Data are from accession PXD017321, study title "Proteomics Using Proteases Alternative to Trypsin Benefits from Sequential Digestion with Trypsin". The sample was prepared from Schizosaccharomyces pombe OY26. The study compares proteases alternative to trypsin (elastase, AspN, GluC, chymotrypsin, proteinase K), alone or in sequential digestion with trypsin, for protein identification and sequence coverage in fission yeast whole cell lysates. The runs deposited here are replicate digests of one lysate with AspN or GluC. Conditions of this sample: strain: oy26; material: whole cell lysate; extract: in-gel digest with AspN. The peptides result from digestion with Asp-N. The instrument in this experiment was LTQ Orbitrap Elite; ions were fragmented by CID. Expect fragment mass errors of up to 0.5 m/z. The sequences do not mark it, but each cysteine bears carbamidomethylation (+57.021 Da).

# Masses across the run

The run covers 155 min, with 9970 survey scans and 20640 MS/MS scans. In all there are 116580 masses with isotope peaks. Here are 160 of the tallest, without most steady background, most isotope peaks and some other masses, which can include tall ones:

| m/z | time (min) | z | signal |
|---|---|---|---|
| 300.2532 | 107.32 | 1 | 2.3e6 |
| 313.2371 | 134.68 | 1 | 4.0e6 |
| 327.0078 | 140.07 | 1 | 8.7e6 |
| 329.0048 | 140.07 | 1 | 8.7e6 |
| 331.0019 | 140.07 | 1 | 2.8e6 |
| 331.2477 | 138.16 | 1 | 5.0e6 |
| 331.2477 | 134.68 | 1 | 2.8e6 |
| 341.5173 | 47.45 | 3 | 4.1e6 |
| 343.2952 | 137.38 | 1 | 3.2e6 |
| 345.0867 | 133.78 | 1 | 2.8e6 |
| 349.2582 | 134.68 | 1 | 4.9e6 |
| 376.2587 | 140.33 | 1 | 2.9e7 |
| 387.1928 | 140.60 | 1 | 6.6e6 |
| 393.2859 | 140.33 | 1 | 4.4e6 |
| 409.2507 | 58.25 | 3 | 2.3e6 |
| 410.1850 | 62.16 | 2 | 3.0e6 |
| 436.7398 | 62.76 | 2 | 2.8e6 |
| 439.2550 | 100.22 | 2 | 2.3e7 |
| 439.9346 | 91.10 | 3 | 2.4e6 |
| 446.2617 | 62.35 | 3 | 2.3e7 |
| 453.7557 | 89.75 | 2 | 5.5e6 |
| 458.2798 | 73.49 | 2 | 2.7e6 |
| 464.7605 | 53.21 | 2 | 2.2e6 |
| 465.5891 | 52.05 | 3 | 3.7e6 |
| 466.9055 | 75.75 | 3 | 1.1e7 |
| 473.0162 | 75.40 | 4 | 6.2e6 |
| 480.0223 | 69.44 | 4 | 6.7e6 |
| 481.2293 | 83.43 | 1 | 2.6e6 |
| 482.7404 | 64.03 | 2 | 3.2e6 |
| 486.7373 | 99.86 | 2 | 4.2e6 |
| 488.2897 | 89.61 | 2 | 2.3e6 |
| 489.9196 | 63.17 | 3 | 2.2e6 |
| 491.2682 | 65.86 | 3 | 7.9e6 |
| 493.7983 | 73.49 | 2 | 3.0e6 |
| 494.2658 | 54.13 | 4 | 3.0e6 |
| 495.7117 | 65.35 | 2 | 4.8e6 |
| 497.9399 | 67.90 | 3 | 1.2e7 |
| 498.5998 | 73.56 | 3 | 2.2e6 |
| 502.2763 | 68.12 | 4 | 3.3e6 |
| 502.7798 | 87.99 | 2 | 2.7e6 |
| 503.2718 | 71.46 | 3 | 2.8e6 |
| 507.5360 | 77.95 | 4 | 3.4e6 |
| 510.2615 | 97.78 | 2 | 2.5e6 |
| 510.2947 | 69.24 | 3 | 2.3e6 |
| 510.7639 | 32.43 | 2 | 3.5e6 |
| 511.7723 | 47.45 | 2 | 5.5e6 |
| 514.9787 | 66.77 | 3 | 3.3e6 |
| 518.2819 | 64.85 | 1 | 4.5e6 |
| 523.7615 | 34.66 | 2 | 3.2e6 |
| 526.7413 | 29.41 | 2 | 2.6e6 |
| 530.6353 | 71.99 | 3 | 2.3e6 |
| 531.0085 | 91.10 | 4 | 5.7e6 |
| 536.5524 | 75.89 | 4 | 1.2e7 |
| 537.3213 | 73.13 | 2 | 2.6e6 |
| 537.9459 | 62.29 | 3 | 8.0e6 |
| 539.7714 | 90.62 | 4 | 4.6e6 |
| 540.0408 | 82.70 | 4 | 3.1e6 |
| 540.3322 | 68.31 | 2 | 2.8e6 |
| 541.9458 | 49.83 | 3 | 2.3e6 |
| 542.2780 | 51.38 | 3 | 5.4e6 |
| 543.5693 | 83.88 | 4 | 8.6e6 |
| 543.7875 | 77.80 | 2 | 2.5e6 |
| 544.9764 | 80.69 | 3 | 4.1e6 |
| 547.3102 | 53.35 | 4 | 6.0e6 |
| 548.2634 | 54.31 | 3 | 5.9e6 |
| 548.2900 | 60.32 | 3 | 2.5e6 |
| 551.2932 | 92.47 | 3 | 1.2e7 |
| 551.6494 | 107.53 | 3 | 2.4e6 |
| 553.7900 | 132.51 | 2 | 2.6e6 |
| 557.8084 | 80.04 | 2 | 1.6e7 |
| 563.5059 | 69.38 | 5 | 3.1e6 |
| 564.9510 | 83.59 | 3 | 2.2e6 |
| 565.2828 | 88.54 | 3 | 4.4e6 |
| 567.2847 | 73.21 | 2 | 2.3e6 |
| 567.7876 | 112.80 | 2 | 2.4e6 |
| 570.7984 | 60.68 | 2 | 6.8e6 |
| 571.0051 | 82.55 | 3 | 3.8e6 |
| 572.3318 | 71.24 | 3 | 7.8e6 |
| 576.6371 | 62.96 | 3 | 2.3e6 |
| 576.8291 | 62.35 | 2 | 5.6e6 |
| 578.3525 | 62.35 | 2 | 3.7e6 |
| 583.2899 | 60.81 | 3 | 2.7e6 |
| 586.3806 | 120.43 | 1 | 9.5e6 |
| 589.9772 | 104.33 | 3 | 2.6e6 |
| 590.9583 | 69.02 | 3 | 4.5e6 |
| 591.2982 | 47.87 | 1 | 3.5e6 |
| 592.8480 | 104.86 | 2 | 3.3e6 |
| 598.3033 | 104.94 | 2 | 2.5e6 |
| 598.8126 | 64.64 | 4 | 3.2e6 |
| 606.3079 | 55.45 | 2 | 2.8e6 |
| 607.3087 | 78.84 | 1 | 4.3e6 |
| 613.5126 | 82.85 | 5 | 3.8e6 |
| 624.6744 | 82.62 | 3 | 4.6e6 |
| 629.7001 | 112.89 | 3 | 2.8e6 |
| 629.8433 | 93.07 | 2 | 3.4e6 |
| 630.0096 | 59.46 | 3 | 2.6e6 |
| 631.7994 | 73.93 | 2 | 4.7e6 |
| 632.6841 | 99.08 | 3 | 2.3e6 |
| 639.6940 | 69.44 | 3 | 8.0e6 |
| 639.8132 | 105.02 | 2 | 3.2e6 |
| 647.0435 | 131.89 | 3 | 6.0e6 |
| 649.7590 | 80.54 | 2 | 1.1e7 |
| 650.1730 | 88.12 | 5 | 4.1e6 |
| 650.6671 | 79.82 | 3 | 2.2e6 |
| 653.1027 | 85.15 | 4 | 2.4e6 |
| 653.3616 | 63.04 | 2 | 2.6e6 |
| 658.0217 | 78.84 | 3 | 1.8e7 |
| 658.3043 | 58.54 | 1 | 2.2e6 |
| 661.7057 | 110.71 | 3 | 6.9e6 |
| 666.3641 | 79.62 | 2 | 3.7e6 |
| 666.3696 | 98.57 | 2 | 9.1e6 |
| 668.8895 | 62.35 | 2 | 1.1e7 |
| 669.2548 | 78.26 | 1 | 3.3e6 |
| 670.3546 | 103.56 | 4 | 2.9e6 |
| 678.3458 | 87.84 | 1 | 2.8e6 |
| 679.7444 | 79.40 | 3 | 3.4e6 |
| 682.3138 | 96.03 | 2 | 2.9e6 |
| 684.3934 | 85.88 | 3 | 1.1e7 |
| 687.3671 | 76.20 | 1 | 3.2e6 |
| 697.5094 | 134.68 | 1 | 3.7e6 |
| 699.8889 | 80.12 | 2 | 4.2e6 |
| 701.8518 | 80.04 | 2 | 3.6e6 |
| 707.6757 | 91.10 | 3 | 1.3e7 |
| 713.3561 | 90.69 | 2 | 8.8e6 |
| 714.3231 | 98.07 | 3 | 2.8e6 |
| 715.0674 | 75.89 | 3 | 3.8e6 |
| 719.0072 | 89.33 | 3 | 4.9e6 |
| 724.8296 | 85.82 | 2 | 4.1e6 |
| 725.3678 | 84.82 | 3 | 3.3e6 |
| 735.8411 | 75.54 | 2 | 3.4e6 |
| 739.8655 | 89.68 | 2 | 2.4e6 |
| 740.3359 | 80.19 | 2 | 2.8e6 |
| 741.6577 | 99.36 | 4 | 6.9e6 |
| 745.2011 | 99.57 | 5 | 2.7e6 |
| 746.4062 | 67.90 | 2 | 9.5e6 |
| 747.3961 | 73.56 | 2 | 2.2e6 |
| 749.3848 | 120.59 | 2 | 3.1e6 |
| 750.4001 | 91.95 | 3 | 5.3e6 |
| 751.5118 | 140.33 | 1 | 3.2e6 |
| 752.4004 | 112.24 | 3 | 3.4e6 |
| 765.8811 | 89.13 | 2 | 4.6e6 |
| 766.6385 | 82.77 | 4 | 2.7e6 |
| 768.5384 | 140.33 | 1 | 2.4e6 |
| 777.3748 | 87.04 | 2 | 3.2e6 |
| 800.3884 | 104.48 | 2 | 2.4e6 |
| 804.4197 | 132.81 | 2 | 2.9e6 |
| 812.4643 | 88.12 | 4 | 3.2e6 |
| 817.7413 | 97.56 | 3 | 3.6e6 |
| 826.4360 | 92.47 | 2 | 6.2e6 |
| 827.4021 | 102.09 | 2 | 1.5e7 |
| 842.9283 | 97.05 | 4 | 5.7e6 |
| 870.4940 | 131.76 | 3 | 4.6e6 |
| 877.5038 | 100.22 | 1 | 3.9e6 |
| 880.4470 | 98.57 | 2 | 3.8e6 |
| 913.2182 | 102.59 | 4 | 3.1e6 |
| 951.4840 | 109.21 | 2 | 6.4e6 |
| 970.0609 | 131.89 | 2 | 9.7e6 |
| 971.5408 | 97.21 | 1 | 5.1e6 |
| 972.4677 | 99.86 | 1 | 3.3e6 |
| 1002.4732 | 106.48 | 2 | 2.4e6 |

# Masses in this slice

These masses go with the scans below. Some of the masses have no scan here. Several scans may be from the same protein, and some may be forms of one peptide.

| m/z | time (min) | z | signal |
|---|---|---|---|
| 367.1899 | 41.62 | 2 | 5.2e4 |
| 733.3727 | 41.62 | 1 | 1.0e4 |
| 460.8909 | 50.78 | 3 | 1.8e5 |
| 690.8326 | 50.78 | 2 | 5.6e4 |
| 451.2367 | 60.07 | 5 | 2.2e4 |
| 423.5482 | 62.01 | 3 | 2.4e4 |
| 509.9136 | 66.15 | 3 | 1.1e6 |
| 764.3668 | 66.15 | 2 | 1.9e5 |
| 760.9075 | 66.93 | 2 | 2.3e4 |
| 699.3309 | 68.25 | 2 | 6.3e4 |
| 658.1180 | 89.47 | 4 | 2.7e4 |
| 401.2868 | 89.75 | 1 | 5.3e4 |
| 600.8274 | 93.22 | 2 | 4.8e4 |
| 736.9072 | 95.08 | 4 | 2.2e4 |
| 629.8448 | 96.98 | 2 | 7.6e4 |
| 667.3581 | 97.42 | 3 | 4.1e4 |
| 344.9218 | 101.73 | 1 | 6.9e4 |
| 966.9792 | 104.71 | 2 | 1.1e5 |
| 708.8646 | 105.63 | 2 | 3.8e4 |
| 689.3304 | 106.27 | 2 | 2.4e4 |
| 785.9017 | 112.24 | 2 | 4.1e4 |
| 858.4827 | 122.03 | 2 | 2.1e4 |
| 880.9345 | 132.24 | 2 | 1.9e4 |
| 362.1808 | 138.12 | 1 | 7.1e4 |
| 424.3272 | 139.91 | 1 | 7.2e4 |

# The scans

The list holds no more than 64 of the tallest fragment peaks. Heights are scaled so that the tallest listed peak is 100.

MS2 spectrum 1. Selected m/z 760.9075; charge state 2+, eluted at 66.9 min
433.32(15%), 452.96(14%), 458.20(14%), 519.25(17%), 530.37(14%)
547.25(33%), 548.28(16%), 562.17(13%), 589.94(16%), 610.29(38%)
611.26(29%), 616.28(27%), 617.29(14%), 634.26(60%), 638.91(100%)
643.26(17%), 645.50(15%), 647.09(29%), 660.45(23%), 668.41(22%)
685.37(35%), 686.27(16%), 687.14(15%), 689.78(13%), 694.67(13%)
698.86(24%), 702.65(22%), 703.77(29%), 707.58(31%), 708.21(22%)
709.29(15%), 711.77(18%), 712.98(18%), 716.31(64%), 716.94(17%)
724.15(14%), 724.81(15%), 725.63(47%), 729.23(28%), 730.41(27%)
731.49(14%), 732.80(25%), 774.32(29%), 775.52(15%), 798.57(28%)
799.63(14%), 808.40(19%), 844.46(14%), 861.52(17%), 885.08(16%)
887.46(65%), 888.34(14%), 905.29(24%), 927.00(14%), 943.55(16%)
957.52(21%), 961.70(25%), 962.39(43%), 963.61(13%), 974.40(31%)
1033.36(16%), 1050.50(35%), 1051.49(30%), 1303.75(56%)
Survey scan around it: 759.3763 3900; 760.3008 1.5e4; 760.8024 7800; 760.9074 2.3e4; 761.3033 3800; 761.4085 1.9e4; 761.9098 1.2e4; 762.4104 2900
Ranking:
* DINKYLNINSKQA: 99%
Protein: Uncharacterized protein C4C5.01 (SPAC4C5.01, O14165)
Peak identities:
ion	m/z
y4	433.32
y5	547.25
y6	660.45
y7	774.32
y8	887.46
y9	1050.50
y10++	589.94
b5	634.26
b7	861.52
b8	974.40
b11	1303.75
b12++	716.31
b5-H2O	616.28
b7-NH3	844.46
b8-NH3	957.52
y8 M+1	888.34

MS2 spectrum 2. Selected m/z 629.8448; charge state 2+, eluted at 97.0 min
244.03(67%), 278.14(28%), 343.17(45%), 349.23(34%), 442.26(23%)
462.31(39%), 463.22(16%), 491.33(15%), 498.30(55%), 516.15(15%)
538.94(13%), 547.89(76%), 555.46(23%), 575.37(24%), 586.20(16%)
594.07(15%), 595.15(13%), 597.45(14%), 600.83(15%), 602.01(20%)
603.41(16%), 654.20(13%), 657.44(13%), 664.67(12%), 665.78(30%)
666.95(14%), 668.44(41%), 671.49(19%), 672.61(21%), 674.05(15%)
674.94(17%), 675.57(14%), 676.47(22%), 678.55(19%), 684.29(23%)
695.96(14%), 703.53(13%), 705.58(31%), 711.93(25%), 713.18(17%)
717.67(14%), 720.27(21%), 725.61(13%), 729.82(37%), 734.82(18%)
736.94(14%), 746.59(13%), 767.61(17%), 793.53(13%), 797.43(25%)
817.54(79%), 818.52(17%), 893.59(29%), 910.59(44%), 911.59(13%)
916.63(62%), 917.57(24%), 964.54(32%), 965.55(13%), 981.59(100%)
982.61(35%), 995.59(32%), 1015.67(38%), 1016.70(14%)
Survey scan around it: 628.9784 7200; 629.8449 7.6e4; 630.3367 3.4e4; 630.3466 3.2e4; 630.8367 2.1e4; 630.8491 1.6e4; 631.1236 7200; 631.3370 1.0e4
Ranking:
* DQVVNQLLAKM: 99%
Protein: Vesicular-fusion protein sec18 (sec18, Q9P7Q4)
Peak identities:
ion	m/z
y2	278.14
y3	349.23
y4	462.31
y5	575.37
y6	703.53
y7	817.54
y8	916.63
y9	1015.67
b2	244.03
b3	343.17
b4	442.26
b6	684.29
b7	797.43
b8	910.59
b9	981.59
b8-NH3	893.59
b9-NH3	964.54
y4 M+1	463.22
y7 M+1	818.52
b8 M+1	911.59
y8 M+1	917.57
b9-NH3 M+1	965.55
b9 M+1	982.61
y9 M+1	1016.70

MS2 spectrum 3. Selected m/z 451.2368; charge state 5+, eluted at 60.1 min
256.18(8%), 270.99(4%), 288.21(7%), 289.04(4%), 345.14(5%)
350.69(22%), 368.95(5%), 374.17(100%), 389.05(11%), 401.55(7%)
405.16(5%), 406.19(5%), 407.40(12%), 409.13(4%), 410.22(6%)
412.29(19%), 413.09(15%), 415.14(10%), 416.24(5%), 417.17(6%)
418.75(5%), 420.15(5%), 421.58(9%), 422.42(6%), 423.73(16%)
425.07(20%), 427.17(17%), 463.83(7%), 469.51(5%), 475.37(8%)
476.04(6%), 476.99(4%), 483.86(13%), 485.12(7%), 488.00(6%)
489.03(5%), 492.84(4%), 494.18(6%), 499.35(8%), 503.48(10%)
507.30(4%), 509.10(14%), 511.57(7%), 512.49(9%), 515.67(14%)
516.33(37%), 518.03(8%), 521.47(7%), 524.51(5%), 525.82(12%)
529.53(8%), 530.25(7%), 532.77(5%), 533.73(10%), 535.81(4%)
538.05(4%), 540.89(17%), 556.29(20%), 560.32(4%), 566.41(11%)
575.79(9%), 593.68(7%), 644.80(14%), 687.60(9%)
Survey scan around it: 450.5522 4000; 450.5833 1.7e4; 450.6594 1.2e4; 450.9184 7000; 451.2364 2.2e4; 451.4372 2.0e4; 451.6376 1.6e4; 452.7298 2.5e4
Ranking:
* DKCALIKQCANHFHQIIR: 90%
Protein: Putative oxidoreductase C1F5.03c (SPAC1F5.03c, Q10058)
Peak identities:
ion	m/z
y2	288.21
y6++	407.40

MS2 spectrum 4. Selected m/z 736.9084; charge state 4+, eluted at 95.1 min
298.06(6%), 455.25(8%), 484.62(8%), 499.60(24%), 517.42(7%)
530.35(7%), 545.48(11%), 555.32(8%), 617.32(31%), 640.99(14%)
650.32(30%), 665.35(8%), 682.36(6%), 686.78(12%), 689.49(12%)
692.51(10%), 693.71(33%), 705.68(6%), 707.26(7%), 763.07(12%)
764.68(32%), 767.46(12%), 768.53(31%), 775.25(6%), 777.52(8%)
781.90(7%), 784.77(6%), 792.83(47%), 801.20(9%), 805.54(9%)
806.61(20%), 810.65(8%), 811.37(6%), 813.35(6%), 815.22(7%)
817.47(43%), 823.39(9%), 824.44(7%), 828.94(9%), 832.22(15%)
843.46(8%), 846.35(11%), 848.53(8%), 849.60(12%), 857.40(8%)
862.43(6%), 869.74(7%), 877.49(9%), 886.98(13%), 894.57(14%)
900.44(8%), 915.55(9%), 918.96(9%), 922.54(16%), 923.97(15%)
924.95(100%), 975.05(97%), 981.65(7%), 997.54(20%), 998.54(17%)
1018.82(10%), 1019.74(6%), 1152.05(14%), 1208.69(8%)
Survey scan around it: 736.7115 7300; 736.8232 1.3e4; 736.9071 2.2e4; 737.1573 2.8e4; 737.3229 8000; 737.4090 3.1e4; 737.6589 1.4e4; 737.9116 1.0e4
Ranking:
* DSIPGVKSAKAAGMHVIWVPDAAIKNLVG: 98%
Protein: Uncharacterized protein C4C5.01 (SPAC4C5.01, O14165)
Peak identities:
ion	m/z
y5	530.35
y9	900.44
y10	997.54
y10++	499.60
y19++	981.65
y23+++	792.83
y26+++	877.49
b17++	832.22
b17+++	555.32
b18++	924.95
b18+++	617.32
b19+++	650.32
b23++	1152.05
b3-H2O	298.06
y8-H2O or b8-NH3	767.46
b23+++ or y8-NH3	768.53

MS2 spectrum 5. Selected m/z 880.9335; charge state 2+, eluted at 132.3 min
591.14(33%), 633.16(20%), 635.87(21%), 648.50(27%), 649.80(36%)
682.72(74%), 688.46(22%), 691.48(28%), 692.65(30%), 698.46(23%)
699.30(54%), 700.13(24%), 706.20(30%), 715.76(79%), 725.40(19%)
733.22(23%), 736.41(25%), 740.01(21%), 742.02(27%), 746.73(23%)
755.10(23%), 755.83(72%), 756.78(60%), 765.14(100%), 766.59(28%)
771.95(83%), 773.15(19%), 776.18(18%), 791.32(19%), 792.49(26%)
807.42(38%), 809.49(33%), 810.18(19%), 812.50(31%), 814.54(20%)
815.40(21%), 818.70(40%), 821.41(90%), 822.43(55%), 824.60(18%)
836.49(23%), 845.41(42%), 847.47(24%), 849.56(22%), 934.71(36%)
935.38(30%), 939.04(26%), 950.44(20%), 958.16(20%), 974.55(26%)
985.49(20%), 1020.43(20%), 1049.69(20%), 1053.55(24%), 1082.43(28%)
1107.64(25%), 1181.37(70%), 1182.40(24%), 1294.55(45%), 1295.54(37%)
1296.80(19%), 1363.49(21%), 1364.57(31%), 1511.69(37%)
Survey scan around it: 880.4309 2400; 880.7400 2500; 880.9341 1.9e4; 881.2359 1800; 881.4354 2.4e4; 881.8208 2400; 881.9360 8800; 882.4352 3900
Ranking:
* DDELHLTEEVLSFLT: 99%
Protein: PX domain-containing protein C1450.12 (SPCC1450.12, Q9Y7N9)
Peak identities:
ion	m/z
b9	1082.43
b10	1181.37
b11	1294.55
b12++	691.48
b14++	821.41
y9-H2O	1020.43
b8-H2O	935.38
b12-H2O	1363.49
b10 M+1	1182.40
b11 M+1	1295.54

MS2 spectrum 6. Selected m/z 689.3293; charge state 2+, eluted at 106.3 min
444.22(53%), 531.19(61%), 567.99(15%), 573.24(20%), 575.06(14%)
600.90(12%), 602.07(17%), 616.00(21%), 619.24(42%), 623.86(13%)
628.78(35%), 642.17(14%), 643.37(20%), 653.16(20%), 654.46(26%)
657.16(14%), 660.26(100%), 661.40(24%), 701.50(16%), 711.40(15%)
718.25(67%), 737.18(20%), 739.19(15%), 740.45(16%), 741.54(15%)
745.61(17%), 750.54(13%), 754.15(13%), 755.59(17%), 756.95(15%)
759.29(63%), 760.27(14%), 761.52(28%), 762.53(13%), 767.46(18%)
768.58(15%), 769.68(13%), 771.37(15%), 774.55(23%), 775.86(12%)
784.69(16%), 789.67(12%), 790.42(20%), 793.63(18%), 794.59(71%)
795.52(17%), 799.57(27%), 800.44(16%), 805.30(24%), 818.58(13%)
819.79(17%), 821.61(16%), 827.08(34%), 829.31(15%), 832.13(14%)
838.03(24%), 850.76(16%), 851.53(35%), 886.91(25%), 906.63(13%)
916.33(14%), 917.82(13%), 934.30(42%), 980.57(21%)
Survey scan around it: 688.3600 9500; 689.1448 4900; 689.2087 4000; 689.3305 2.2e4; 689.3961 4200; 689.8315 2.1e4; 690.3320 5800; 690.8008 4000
Ranking:
* DELNFVSEPTNL: 90%
Protein: PX domain-containing protein C1450.12 (SPCC1450.12, Q9Y7N9)
Peak identities:
ion	m/z
y4	444.22
y5	573.24
y6	660.26
y7	759.29
b5	619.24
b6	718.25
b7	805.30
b8	934.30
b8-H2O	916.33
y6 M+1	661.40
y7 M+1	760.27

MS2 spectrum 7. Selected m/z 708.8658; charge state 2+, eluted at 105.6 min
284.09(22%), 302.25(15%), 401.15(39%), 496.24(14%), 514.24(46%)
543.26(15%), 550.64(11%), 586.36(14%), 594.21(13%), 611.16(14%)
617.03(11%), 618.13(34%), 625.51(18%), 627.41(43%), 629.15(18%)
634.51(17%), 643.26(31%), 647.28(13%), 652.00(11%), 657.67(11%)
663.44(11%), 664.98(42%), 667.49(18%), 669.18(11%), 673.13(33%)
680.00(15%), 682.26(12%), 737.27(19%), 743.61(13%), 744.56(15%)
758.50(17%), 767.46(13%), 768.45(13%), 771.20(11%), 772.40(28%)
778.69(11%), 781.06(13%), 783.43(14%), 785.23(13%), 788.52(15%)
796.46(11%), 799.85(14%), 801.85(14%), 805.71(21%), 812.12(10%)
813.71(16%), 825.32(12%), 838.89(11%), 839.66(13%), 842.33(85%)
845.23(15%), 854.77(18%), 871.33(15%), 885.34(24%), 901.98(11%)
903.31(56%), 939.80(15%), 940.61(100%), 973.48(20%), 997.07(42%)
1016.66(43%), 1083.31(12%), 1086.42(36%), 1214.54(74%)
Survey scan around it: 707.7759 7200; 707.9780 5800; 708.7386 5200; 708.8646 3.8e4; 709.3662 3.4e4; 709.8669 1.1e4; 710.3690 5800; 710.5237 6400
Ranking:
* DSVVIDDTQLQAI: 99%
Protein: Cell wall protein ecm33 (ecm33, O13960)
Peak identities:
ion	m/z
y6	673.13
y7	788.52
y8	903.31
y9	1016.66
b3	302.25
b4	401.15
b5	514.24
b6	629.15
b8	845.23
b9	973.48
b10	1086.42
y8-H2O	885.34
b3-H2O	284.09
b5-H2O	496.24
b6-H2O	611.16
y11 or b11	1214.54

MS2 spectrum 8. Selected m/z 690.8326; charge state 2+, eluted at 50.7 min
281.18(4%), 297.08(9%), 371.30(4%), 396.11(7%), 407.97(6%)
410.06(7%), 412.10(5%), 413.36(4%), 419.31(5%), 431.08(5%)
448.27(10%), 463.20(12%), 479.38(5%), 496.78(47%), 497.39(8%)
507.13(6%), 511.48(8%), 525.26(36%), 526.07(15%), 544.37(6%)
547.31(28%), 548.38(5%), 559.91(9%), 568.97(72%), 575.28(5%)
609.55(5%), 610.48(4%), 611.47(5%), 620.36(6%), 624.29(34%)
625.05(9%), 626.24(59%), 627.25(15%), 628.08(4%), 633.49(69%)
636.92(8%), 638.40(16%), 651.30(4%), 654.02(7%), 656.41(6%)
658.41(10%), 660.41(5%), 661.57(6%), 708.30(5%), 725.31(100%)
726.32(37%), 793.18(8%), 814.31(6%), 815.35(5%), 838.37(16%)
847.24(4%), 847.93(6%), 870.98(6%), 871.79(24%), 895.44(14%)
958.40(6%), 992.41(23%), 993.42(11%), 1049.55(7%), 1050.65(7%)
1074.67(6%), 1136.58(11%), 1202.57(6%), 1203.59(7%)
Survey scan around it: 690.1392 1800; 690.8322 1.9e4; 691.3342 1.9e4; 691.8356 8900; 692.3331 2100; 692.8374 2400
Ranking:
* DESGPGIVYRKC: 99%
Protein: Actin (act1, P10989)
Peak identities:
ion	m/z
y3	463.20
y4	626.24
y5	725.31
y6	838.37
y7	895.44
y7++	448.27
y8	992.41
y8++	496.78
y9	1049.55
y9++	525.26
y10	1136.58
y10++	568.97
y11++	633.49
b11	1202.57
y5-NH3	708.30
y10-H2O++	559.91
y11-H2O++	624.29
y4 M+1	627.25
y5 M+1	726.32
y8 M+1	993.42

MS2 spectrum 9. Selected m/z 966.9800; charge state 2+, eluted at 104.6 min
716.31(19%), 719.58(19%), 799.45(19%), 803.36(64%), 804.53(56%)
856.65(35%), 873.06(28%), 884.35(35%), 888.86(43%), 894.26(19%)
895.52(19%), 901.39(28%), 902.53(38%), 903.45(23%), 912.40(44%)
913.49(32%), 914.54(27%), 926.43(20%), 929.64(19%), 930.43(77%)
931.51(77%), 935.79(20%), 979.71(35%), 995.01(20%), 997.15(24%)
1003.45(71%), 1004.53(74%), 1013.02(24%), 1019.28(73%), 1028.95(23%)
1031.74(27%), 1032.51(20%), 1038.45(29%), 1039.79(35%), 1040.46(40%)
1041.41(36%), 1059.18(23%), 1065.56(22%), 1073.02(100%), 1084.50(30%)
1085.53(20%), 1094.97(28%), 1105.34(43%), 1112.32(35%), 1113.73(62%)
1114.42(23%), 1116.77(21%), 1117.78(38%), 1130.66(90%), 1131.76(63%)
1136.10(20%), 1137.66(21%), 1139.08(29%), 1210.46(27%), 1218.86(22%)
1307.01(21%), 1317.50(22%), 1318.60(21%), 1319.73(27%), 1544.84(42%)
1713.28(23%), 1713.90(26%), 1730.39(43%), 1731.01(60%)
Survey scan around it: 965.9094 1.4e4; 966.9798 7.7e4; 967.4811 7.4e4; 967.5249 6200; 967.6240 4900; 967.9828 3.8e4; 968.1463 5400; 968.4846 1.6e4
Ranking:
* DAGNSGITTLTVNGIESVQG: 90%
Protein: Cell wall protein ecm33 (ecm33, O13960)
Peak identities:
ion	m/z
y8	803.36
y9	902.53
y10	1003.45
b8	716.31
b10	930.43
b12	1130.66
b9-H2O	799.45
b10-H2O	912.40
y9 M+1	903.45
b10-H2O M+1	913.49
b12 M+1	1131.76

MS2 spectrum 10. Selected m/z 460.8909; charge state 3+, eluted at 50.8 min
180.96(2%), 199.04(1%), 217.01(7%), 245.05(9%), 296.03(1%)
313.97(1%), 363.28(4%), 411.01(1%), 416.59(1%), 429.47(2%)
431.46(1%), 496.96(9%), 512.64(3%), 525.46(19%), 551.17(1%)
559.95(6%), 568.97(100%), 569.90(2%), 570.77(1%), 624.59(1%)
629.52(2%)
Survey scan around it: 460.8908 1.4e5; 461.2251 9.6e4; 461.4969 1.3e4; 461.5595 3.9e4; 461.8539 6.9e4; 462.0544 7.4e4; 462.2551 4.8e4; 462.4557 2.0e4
The same neutral mass as scan 8, at another charge and at about the same time. Shared peaks include scan 8's y8++, y9++ and y10++.
Ranking:
* DESGPGIVYRKC: 90%
Protein: Actin (act1, P10989)
Peak identities:
ion	m/z
y5++	363.28
y8++	496.96
y9++	525.46
y10++	568.97
b2	245.05
y10-H2O++	559.95
a2	217.01

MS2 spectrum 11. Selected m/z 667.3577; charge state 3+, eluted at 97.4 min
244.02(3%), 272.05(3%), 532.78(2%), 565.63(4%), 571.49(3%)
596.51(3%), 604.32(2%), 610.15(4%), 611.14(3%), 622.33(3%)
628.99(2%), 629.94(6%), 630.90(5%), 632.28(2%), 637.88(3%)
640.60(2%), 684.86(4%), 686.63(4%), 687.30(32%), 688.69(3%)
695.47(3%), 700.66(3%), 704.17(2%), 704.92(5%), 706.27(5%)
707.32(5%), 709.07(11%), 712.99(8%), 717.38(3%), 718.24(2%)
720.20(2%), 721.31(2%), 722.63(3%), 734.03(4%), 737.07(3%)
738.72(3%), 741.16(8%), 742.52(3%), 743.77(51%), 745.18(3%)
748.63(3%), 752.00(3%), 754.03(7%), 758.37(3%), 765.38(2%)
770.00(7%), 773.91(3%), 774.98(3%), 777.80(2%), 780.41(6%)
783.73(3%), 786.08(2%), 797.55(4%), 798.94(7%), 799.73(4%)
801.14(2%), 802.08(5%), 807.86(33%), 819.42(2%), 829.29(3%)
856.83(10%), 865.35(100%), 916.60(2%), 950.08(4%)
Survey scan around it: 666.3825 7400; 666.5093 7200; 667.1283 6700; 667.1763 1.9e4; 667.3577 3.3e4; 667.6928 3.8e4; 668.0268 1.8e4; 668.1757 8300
Ranking:
* DGVDQLNNILVIGMTNRK: 90%
Protein: Vesicular-fusion protein sec18 (sec18, Q9P7Q4)
Peak identities:
ion	m/z
y6	706.27
y7	819.42
y12++	687.30
y13++	743.77
y14++	807.86
y15++	865.35
b3	272.05
y15-NH3++	856.83

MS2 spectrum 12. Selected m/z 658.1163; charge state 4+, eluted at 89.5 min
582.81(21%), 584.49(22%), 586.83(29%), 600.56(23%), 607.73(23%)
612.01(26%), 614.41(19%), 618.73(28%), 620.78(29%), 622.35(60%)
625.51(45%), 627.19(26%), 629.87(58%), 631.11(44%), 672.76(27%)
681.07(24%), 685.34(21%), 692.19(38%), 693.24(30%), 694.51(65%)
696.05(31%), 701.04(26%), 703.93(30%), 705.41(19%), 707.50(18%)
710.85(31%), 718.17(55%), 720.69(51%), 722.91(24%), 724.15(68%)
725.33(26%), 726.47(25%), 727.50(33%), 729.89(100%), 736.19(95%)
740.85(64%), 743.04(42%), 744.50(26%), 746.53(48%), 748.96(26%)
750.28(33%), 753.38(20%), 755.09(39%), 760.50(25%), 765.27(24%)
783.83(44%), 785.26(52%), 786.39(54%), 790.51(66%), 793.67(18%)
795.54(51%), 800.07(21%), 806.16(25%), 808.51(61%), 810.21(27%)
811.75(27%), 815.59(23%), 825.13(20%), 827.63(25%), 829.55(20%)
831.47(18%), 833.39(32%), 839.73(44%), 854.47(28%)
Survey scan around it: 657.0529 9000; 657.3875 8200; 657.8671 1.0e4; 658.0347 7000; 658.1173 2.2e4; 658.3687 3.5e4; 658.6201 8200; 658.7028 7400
Ranking:
* DVIRQLEQQKFVEIASQRAKEL with an M+1 precursor: 90%
Protein: PX domain-containing protein C1450.12 (SPCC1450.12, Q9Y7N9)
Peak identities:
ion	m/z
y6	744.50
y7	831.47
y11++	622.35
y12++	696.05
b7	854.47
b12++	743.04

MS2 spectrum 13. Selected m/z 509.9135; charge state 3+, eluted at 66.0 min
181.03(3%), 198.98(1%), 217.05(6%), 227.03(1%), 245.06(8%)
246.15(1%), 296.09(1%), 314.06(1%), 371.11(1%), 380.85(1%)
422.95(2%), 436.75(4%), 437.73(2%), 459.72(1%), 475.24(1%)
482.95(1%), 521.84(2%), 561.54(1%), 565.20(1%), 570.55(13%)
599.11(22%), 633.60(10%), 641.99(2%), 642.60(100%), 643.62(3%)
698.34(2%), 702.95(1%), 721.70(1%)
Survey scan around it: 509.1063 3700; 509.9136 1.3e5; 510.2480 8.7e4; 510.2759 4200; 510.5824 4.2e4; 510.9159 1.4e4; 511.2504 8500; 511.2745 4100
Relative to scan 10, the neutral mass is about 147.07 Da heavier. The peaks in common include scan 10's b2. Shifted by that mass, divided by the ion's charge: scan 10's y5++ to 436.75 (y6++ here), y8++ to 570.55 (y9++ here), y9++ to 599.11 (y10++ here), y10++ to 642.60 (y11++ here).
Ranking:
* DESGPGIVYRKCF: 90%
Protein: Actin (act1, P10989)
Peak identities:
ion	m/z
y6++	436.75
y9++	570.55
y10++	599.11
y11++	642.60
b2	245.06
y11-H2O++	633.60
a2	217.05

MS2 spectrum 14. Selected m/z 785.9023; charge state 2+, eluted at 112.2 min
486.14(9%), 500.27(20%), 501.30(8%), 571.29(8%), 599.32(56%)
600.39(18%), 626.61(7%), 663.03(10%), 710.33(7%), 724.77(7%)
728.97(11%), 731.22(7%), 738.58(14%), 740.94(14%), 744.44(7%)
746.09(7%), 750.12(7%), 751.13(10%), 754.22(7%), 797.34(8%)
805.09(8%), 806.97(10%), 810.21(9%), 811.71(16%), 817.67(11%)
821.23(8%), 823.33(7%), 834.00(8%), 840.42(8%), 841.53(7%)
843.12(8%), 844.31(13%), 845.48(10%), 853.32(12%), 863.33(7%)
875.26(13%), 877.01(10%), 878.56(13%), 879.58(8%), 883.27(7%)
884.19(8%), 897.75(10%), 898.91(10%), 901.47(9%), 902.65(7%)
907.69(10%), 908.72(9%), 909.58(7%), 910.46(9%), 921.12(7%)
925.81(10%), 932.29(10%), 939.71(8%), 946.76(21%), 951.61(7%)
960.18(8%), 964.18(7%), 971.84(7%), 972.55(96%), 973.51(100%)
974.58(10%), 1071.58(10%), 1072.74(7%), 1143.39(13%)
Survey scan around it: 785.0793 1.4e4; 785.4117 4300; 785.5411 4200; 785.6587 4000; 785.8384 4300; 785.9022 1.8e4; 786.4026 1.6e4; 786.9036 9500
Ranking:
* DAEIAVPNVSNVTEL: 90%
Protein: Vesicular-fusion protein sec18 (sec18, Q9P7Q4)
Peak identities:
ion	m/z
y9	972.55
y10	1071.58
b5	500.27
b6	599.32
y7-NH3	744.44
a6	571.29
b5 M+1	501.30
b6 M+1	600.39
y10 M+1	1072.74

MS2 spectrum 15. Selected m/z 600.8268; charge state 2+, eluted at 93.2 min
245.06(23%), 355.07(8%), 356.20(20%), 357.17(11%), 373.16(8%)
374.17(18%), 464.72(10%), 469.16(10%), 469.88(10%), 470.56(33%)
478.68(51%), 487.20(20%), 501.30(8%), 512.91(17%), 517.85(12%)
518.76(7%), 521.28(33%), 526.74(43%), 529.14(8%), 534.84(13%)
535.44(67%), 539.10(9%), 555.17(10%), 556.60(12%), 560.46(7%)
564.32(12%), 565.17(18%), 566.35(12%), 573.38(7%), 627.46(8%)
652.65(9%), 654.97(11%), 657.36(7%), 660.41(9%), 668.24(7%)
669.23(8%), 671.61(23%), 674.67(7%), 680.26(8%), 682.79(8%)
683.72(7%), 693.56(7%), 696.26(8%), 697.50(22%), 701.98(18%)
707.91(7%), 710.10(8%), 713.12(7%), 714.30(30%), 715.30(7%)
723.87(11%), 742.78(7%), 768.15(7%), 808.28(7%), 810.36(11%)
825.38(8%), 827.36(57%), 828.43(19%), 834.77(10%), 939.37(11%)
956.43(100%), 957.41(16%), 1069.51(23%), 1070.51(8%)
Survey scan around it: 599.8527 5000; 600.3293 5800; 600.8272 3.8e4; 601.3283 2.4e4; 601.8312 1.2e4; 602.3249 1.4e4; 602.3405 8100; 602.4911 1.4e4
Ranking:
* DEKNINIELL: 98%
Protein: PX domain-containing protein C1450.12 (SPCC1450.12, Q9Y7N9)
Peak identities:
ion	m/z
y3	374.17
y7	828.43
b3	373.16
b7	827.36
b9	1069.51
b9++	535.44
b3-H2O	355.07
b4-H2O	469.16
b6-H2O	696.26
b7-NH3	810.36
b8-NH3	939.37
b2 or y2	245.06
y3-H2O or b3-NH3	356.20
y8++ or b8++	478.68
b4 or y4	487.20
b6 or y6	714.30
y8 or b8	956.43
b9 M+1	1070.51

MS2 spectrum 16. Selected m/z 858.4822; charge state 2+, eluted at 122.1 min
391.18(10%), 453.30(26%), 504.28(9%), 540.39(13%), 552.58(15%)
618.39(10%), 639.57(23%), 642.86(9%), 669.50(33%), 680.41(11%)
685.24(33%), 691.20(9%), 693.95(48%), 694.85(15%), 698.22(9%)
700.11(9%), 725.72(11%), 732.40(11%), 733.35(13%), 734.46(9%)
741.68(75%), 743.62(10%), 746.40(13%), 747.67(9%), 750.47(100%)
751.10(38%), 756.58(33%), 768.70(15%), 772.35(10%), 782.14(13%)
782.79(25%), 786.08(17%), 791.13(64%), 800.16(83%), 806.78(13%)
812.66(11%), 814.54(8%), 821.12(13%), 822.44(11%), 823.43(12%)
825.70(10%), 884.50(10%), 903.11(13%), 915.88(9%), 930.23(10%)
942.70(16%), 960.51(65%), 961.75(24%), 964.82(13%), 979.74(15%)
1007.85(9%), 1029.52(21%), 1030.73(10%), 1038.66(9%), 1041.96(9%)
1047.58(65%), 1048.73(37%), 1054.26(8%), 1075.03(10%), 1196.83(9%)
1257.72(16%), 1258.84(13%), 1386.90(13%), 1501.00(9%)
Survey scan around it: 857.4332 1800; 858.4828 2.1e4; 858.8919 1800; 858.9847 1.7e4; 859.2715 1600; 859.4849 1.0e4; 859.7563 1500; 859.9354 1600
Ranking:
* DQFLNKLTSPIELVV: 99%
Protein: Enhancer of mRNA-decapping protein 3 (edc3, O94752)
Peak identities:
ion	m/z
y6	669.50
y7	756.58
b3	391.18
b4	504.28
b5	618.39
b6	746.40
b8	960.51
b9	1047.58
b11	1257.72
b12	1386.90
b12++	693.95
b13++	750.47
b14++	800.16
b9-H2O	1029.52
b9 M+1	1048.73
b11 M+1	1258.84

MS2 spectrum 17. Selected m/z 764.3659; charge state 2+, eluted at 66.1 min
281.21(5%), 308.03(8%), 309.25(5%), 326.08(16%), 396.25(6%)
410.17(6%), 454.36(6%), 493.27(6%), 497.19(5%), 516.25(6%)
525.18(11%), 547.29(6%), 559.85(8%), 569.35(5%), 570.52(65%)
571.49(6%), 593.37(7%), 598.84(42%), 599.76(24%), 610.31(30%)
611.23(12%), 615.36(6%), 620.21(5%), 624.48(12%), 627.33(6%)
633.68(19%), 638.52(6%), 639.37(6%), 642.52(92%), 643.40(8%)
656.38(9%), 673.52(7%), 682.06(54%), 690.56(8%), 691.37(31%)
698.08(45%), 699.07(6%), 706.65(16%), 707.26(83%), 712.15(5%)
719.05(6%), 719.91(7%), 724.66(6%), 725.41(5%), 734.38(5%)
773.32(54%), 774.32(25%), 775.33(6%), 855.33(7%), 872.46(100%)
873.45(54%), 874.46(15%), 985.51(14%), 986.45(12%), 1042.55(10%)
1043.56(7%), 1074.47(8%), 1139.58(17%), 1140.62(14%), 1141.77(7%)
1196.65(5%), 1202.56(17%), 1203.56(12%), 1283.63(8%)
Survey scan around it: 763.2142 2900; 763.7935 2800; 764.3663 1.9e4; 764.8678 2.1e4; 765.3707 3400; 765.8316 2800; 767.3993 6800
The same neutral mass as scan 13, at another charge and at about the same time. Shared peaks include scan 13's y9++, y10++ and y11++.
Ranking:
* DESGPGIVYRKCF: 99%
Protein: Actin (act1, P10989)
Peak identities:
ion	m/z
y2	326.08
y4	610.31
y5	773.32
y6	872.46
y7	985.51
y7++	493.27
y8	1042.55
y9	1139.58
y9++	570.52
y10	1196.65
y10++	598.84
y11	1283.63
y11++	642.52
y12++	707.26
b7	656.38
b10	1074.47
b11	1202.56
b12++	682.06
y2-H2O	308.03
y6-NH3	855.33
b6-H2O	525.18
y4 M+1	611.23
y5 M+1	774.32
y6 M+1	873.45
y8 M+1	1043.56
y9 M+1	1140.62
b11 M+1	1203.56

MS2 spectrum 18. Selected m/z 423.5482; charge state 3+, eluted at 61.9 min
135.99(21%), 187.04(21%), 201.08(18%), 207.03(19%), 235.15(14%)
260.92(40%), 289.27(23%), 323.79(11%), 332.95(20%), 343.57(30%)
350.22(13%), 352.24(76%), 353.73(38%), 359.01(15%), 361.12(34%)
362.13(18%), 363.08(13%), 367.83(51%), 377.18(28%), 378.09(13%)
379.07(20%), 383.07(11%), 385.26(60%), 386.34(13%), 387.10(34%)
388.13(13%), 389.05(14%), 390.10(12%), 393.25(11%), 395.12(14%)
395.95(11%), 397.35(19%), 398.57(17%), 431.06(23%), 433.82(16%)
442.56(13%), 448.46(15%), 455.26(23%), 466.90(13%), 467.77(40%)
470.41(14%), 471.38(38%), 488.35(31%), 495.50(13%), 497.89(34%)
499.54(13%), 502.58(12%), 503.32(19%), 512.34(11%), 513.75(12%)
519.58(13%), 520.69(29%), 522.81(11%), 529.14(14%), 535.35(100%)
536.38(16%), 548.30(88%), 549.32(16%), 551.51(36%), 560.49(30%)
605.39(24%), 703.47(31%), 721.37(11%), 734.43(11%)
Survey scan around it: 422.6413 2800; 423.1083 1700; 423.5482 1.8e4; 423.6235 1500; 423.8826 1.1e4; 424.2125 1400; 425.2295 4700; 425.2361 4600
Ranking:
* DRLYGESKLGM: 99%
Protein: Dolichol-phosphate mannosyltransferase (dpm1, O14466)
Peak identities:
ion	m/z
y2	207.03
y4	448.46
y5	535.35
y6++	332.95
y7	721.37
y7++	361.12
y9++	499.54
b3	385.26
b4	548.30
b5	605.39
b6	734.43
b6++	367.83
b10++	560.49
b10-H2O++	551.51
Y immonium	135.99
b3 M+1	386.34
y5 M+1	536.38
b4 M+1	549.32

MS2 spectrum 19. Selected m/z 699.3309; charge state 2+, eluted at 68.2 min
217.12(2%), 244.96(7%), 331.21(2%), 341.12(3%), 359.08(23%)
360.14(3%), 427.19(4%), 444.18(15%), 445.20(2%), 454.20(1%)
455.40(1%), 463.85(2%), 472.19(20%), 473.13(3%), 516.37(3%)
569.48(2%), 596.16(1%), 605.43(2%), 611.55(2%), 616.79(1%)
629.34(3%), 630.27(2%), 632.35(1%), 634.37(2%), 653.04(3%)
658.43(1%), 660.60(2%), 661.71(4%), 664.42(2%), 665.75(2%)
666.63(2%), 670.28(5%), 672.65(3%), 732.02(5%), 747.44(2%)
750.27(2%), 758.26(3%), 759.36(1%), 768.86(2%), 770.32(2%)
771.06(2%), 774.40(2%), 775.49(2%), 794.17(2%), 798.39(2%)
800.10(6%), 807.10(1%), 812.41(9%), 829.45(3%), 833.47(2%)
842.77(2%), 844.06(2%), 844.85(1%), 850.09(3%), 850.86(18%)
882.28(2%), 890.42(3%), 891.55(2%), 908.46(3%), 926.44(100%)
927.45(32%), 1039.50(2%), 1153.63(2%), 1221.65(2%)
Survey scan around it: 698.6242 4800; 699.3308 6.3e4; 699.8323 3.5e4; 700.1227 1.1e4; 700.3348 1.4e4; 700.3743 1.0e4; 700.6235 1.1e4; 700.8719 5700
Ranking:
* DENIPAELHTTTG: 99%
Protein: Enhancer of mRNA-decapping protein 3 (edc3, O94752)
Peak identities:
ion	m/z
y5	516.37
y6	629.34
y7	758.26
y8	829.45
y9	926.44
y9++	463.85
b2	244.96
b3	359.08
b4	472.19
y9-H2O	908.46
b3-H2O	341.12
a2	217.12
a3	331.21
a4	444.18
b3 M+1	360.14
b4 M+1	473.13
y7 M+1	759.36
y9 M+1	927.45

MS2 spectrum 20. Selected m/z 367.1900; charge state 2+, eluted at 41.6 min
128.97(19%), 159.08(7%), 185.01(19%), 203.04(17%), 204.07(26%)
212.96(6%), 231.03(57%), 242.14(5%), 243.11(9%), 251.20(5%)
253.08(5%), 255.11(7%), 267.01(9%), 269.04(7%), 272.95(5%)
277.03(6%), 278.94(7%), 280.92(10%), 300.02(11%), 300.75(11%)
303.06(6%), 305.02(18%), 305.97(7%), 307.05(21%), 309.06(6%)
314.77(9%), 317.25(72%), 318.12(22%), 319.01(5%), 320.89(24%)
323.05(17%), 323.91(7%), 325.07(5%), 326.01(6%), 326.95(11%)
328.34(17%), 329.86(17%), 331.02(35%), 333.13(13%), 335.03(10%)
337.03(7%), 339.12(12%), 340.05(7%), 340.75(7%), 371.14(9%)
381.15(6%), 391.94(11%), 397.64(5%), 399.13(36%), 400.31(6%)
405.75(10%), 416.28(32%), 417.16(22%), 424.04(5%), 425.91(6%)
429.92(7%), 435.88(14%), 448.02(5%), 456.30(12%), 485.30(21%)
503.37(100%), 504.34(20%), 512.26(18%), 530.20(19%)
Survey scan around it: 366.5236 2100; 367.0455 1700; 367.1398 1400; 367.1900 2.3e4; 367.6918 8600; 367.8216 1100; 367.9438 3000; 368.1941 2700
Ranking:
* DDSVIKG: 99%
Protein: Cell wall protein ecm33 (ecm33, O13960)
Peak identities:
ion	m/z
y2	204.07
y3	317.25
y4	416.28
y5	503.37
b2	231.03
b3	318.12
b5	530.20
y5-H2O	485.30
b2-H2O	212.96
b3-H2O	300.02
b4-H2O	399.13
b5-H2O	512.26
a2	203.04
b4-H2O M+1	400.31
y5 M+1	504.34

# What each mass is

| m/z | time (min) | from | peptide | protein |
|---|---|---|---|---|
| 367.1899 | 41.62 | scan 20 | DDSVIKG | ecm33 |
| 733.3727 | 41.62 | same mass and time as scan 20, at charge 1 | DDSVIKG | ecm33 |
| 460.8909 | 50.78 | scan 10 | DESGPGIVYRKC | act1 |
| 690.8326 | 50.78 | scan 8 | DESGPGIVYRKC | act1 |
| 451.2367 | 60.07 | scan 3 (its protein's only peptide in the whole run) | DKCALIKQCANHFHQIIR | SPAC1F5.03c (rests on one peptide) |
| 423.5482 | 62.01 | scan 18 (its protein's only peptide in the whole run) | DRLYGESKLGM | dpm1 (rests on one peptide) |
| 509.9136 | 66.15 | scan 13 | DESGPGIVYRKCF | act1 |
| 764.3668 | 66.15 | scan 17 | DESGPGIVYRKCF | act1 |
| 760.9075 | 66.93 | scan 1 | DINKYLNINSKQA | SPAC4C5.01 |
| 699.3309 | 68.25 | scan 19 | DENIPAELHTTTG | edc3 |
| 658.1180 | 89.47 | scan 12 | DVIRQLEQQKFVEIASQRAKEL with an M+1 precursor | SPCC1450.12 |
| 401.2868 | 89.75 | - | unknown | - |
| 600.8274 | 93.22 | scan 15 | DEKNINIELL | SPCC1450.12 |
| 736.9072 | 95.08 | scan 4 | DSIPGVKSAKAAGMHVIWVPDAAIKNLVG | SPAC4C5.01 |
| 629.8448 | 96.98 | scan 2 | DQVVNQLLAKM | sec18 |
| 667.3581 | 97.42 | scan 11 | DGVDQLNNILVIGMTNRK | sec18 |
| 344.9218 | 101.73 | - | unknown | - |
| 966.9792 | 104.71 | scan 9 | DAGNSGITTLTVNGIESVQG | ecm33 |
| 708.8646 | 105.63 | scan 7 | DSVVIDDTQLQAI | ecm33 |
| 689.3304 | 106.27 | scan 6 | DELNFVSEPTNL | SPCC1450.12 |
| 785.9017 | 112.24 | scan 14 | DAEIAVPNVSNVTEL | sec18 |
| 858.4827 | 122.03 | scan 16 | DQFLNKLTSPIELVV | edc3 |
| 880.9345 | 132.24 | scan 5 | DDELHLTEEVLSFLT | SPCC1450.12 |
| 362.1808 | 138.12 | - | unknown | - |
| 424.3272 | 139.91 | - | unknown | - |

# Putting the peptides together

- Scans 1 and 4: 2 peptides of Uncharacterized protein C4C5.01 (SPAC4C5.01, O14165). These scans cover residues 188-216 and 237-249 of its 249 residues.
- Scans 2, 11 and 14: 3 peptides of Vesicular-fusion protein sec18 (sec18, Q9P7Q4). These scans cover residues 399-427 and 711-725 of its 792 residues.
- Scans 5, 6, 12 and 15: 4 peptides of PX domain-containing protein C1450.12 (SPCC1450.12, Q9Y7N9). These scans cover residues 28-39, 139-148, 290-304 and 325-346 of its 821 residues.
- Scans 7, 9 and 20: 3 peptides of Cell wall protein ecm33 (ecm33, O13960). These scans cover residues 53-72, 140-152 and 332-338 of its 421 residues.
- Scans 8, 10, 13 and 17: 2 peptides of Actin (act1, P10989). These scans cover residues 363-375 of its 375 residues.
- Scans 16 and 19: 2 peptides of Enhancer of mRNA-decapping protein 3 (edc3, O94752). These scans cover residues 199-211 and 329-343 of its 454 residues.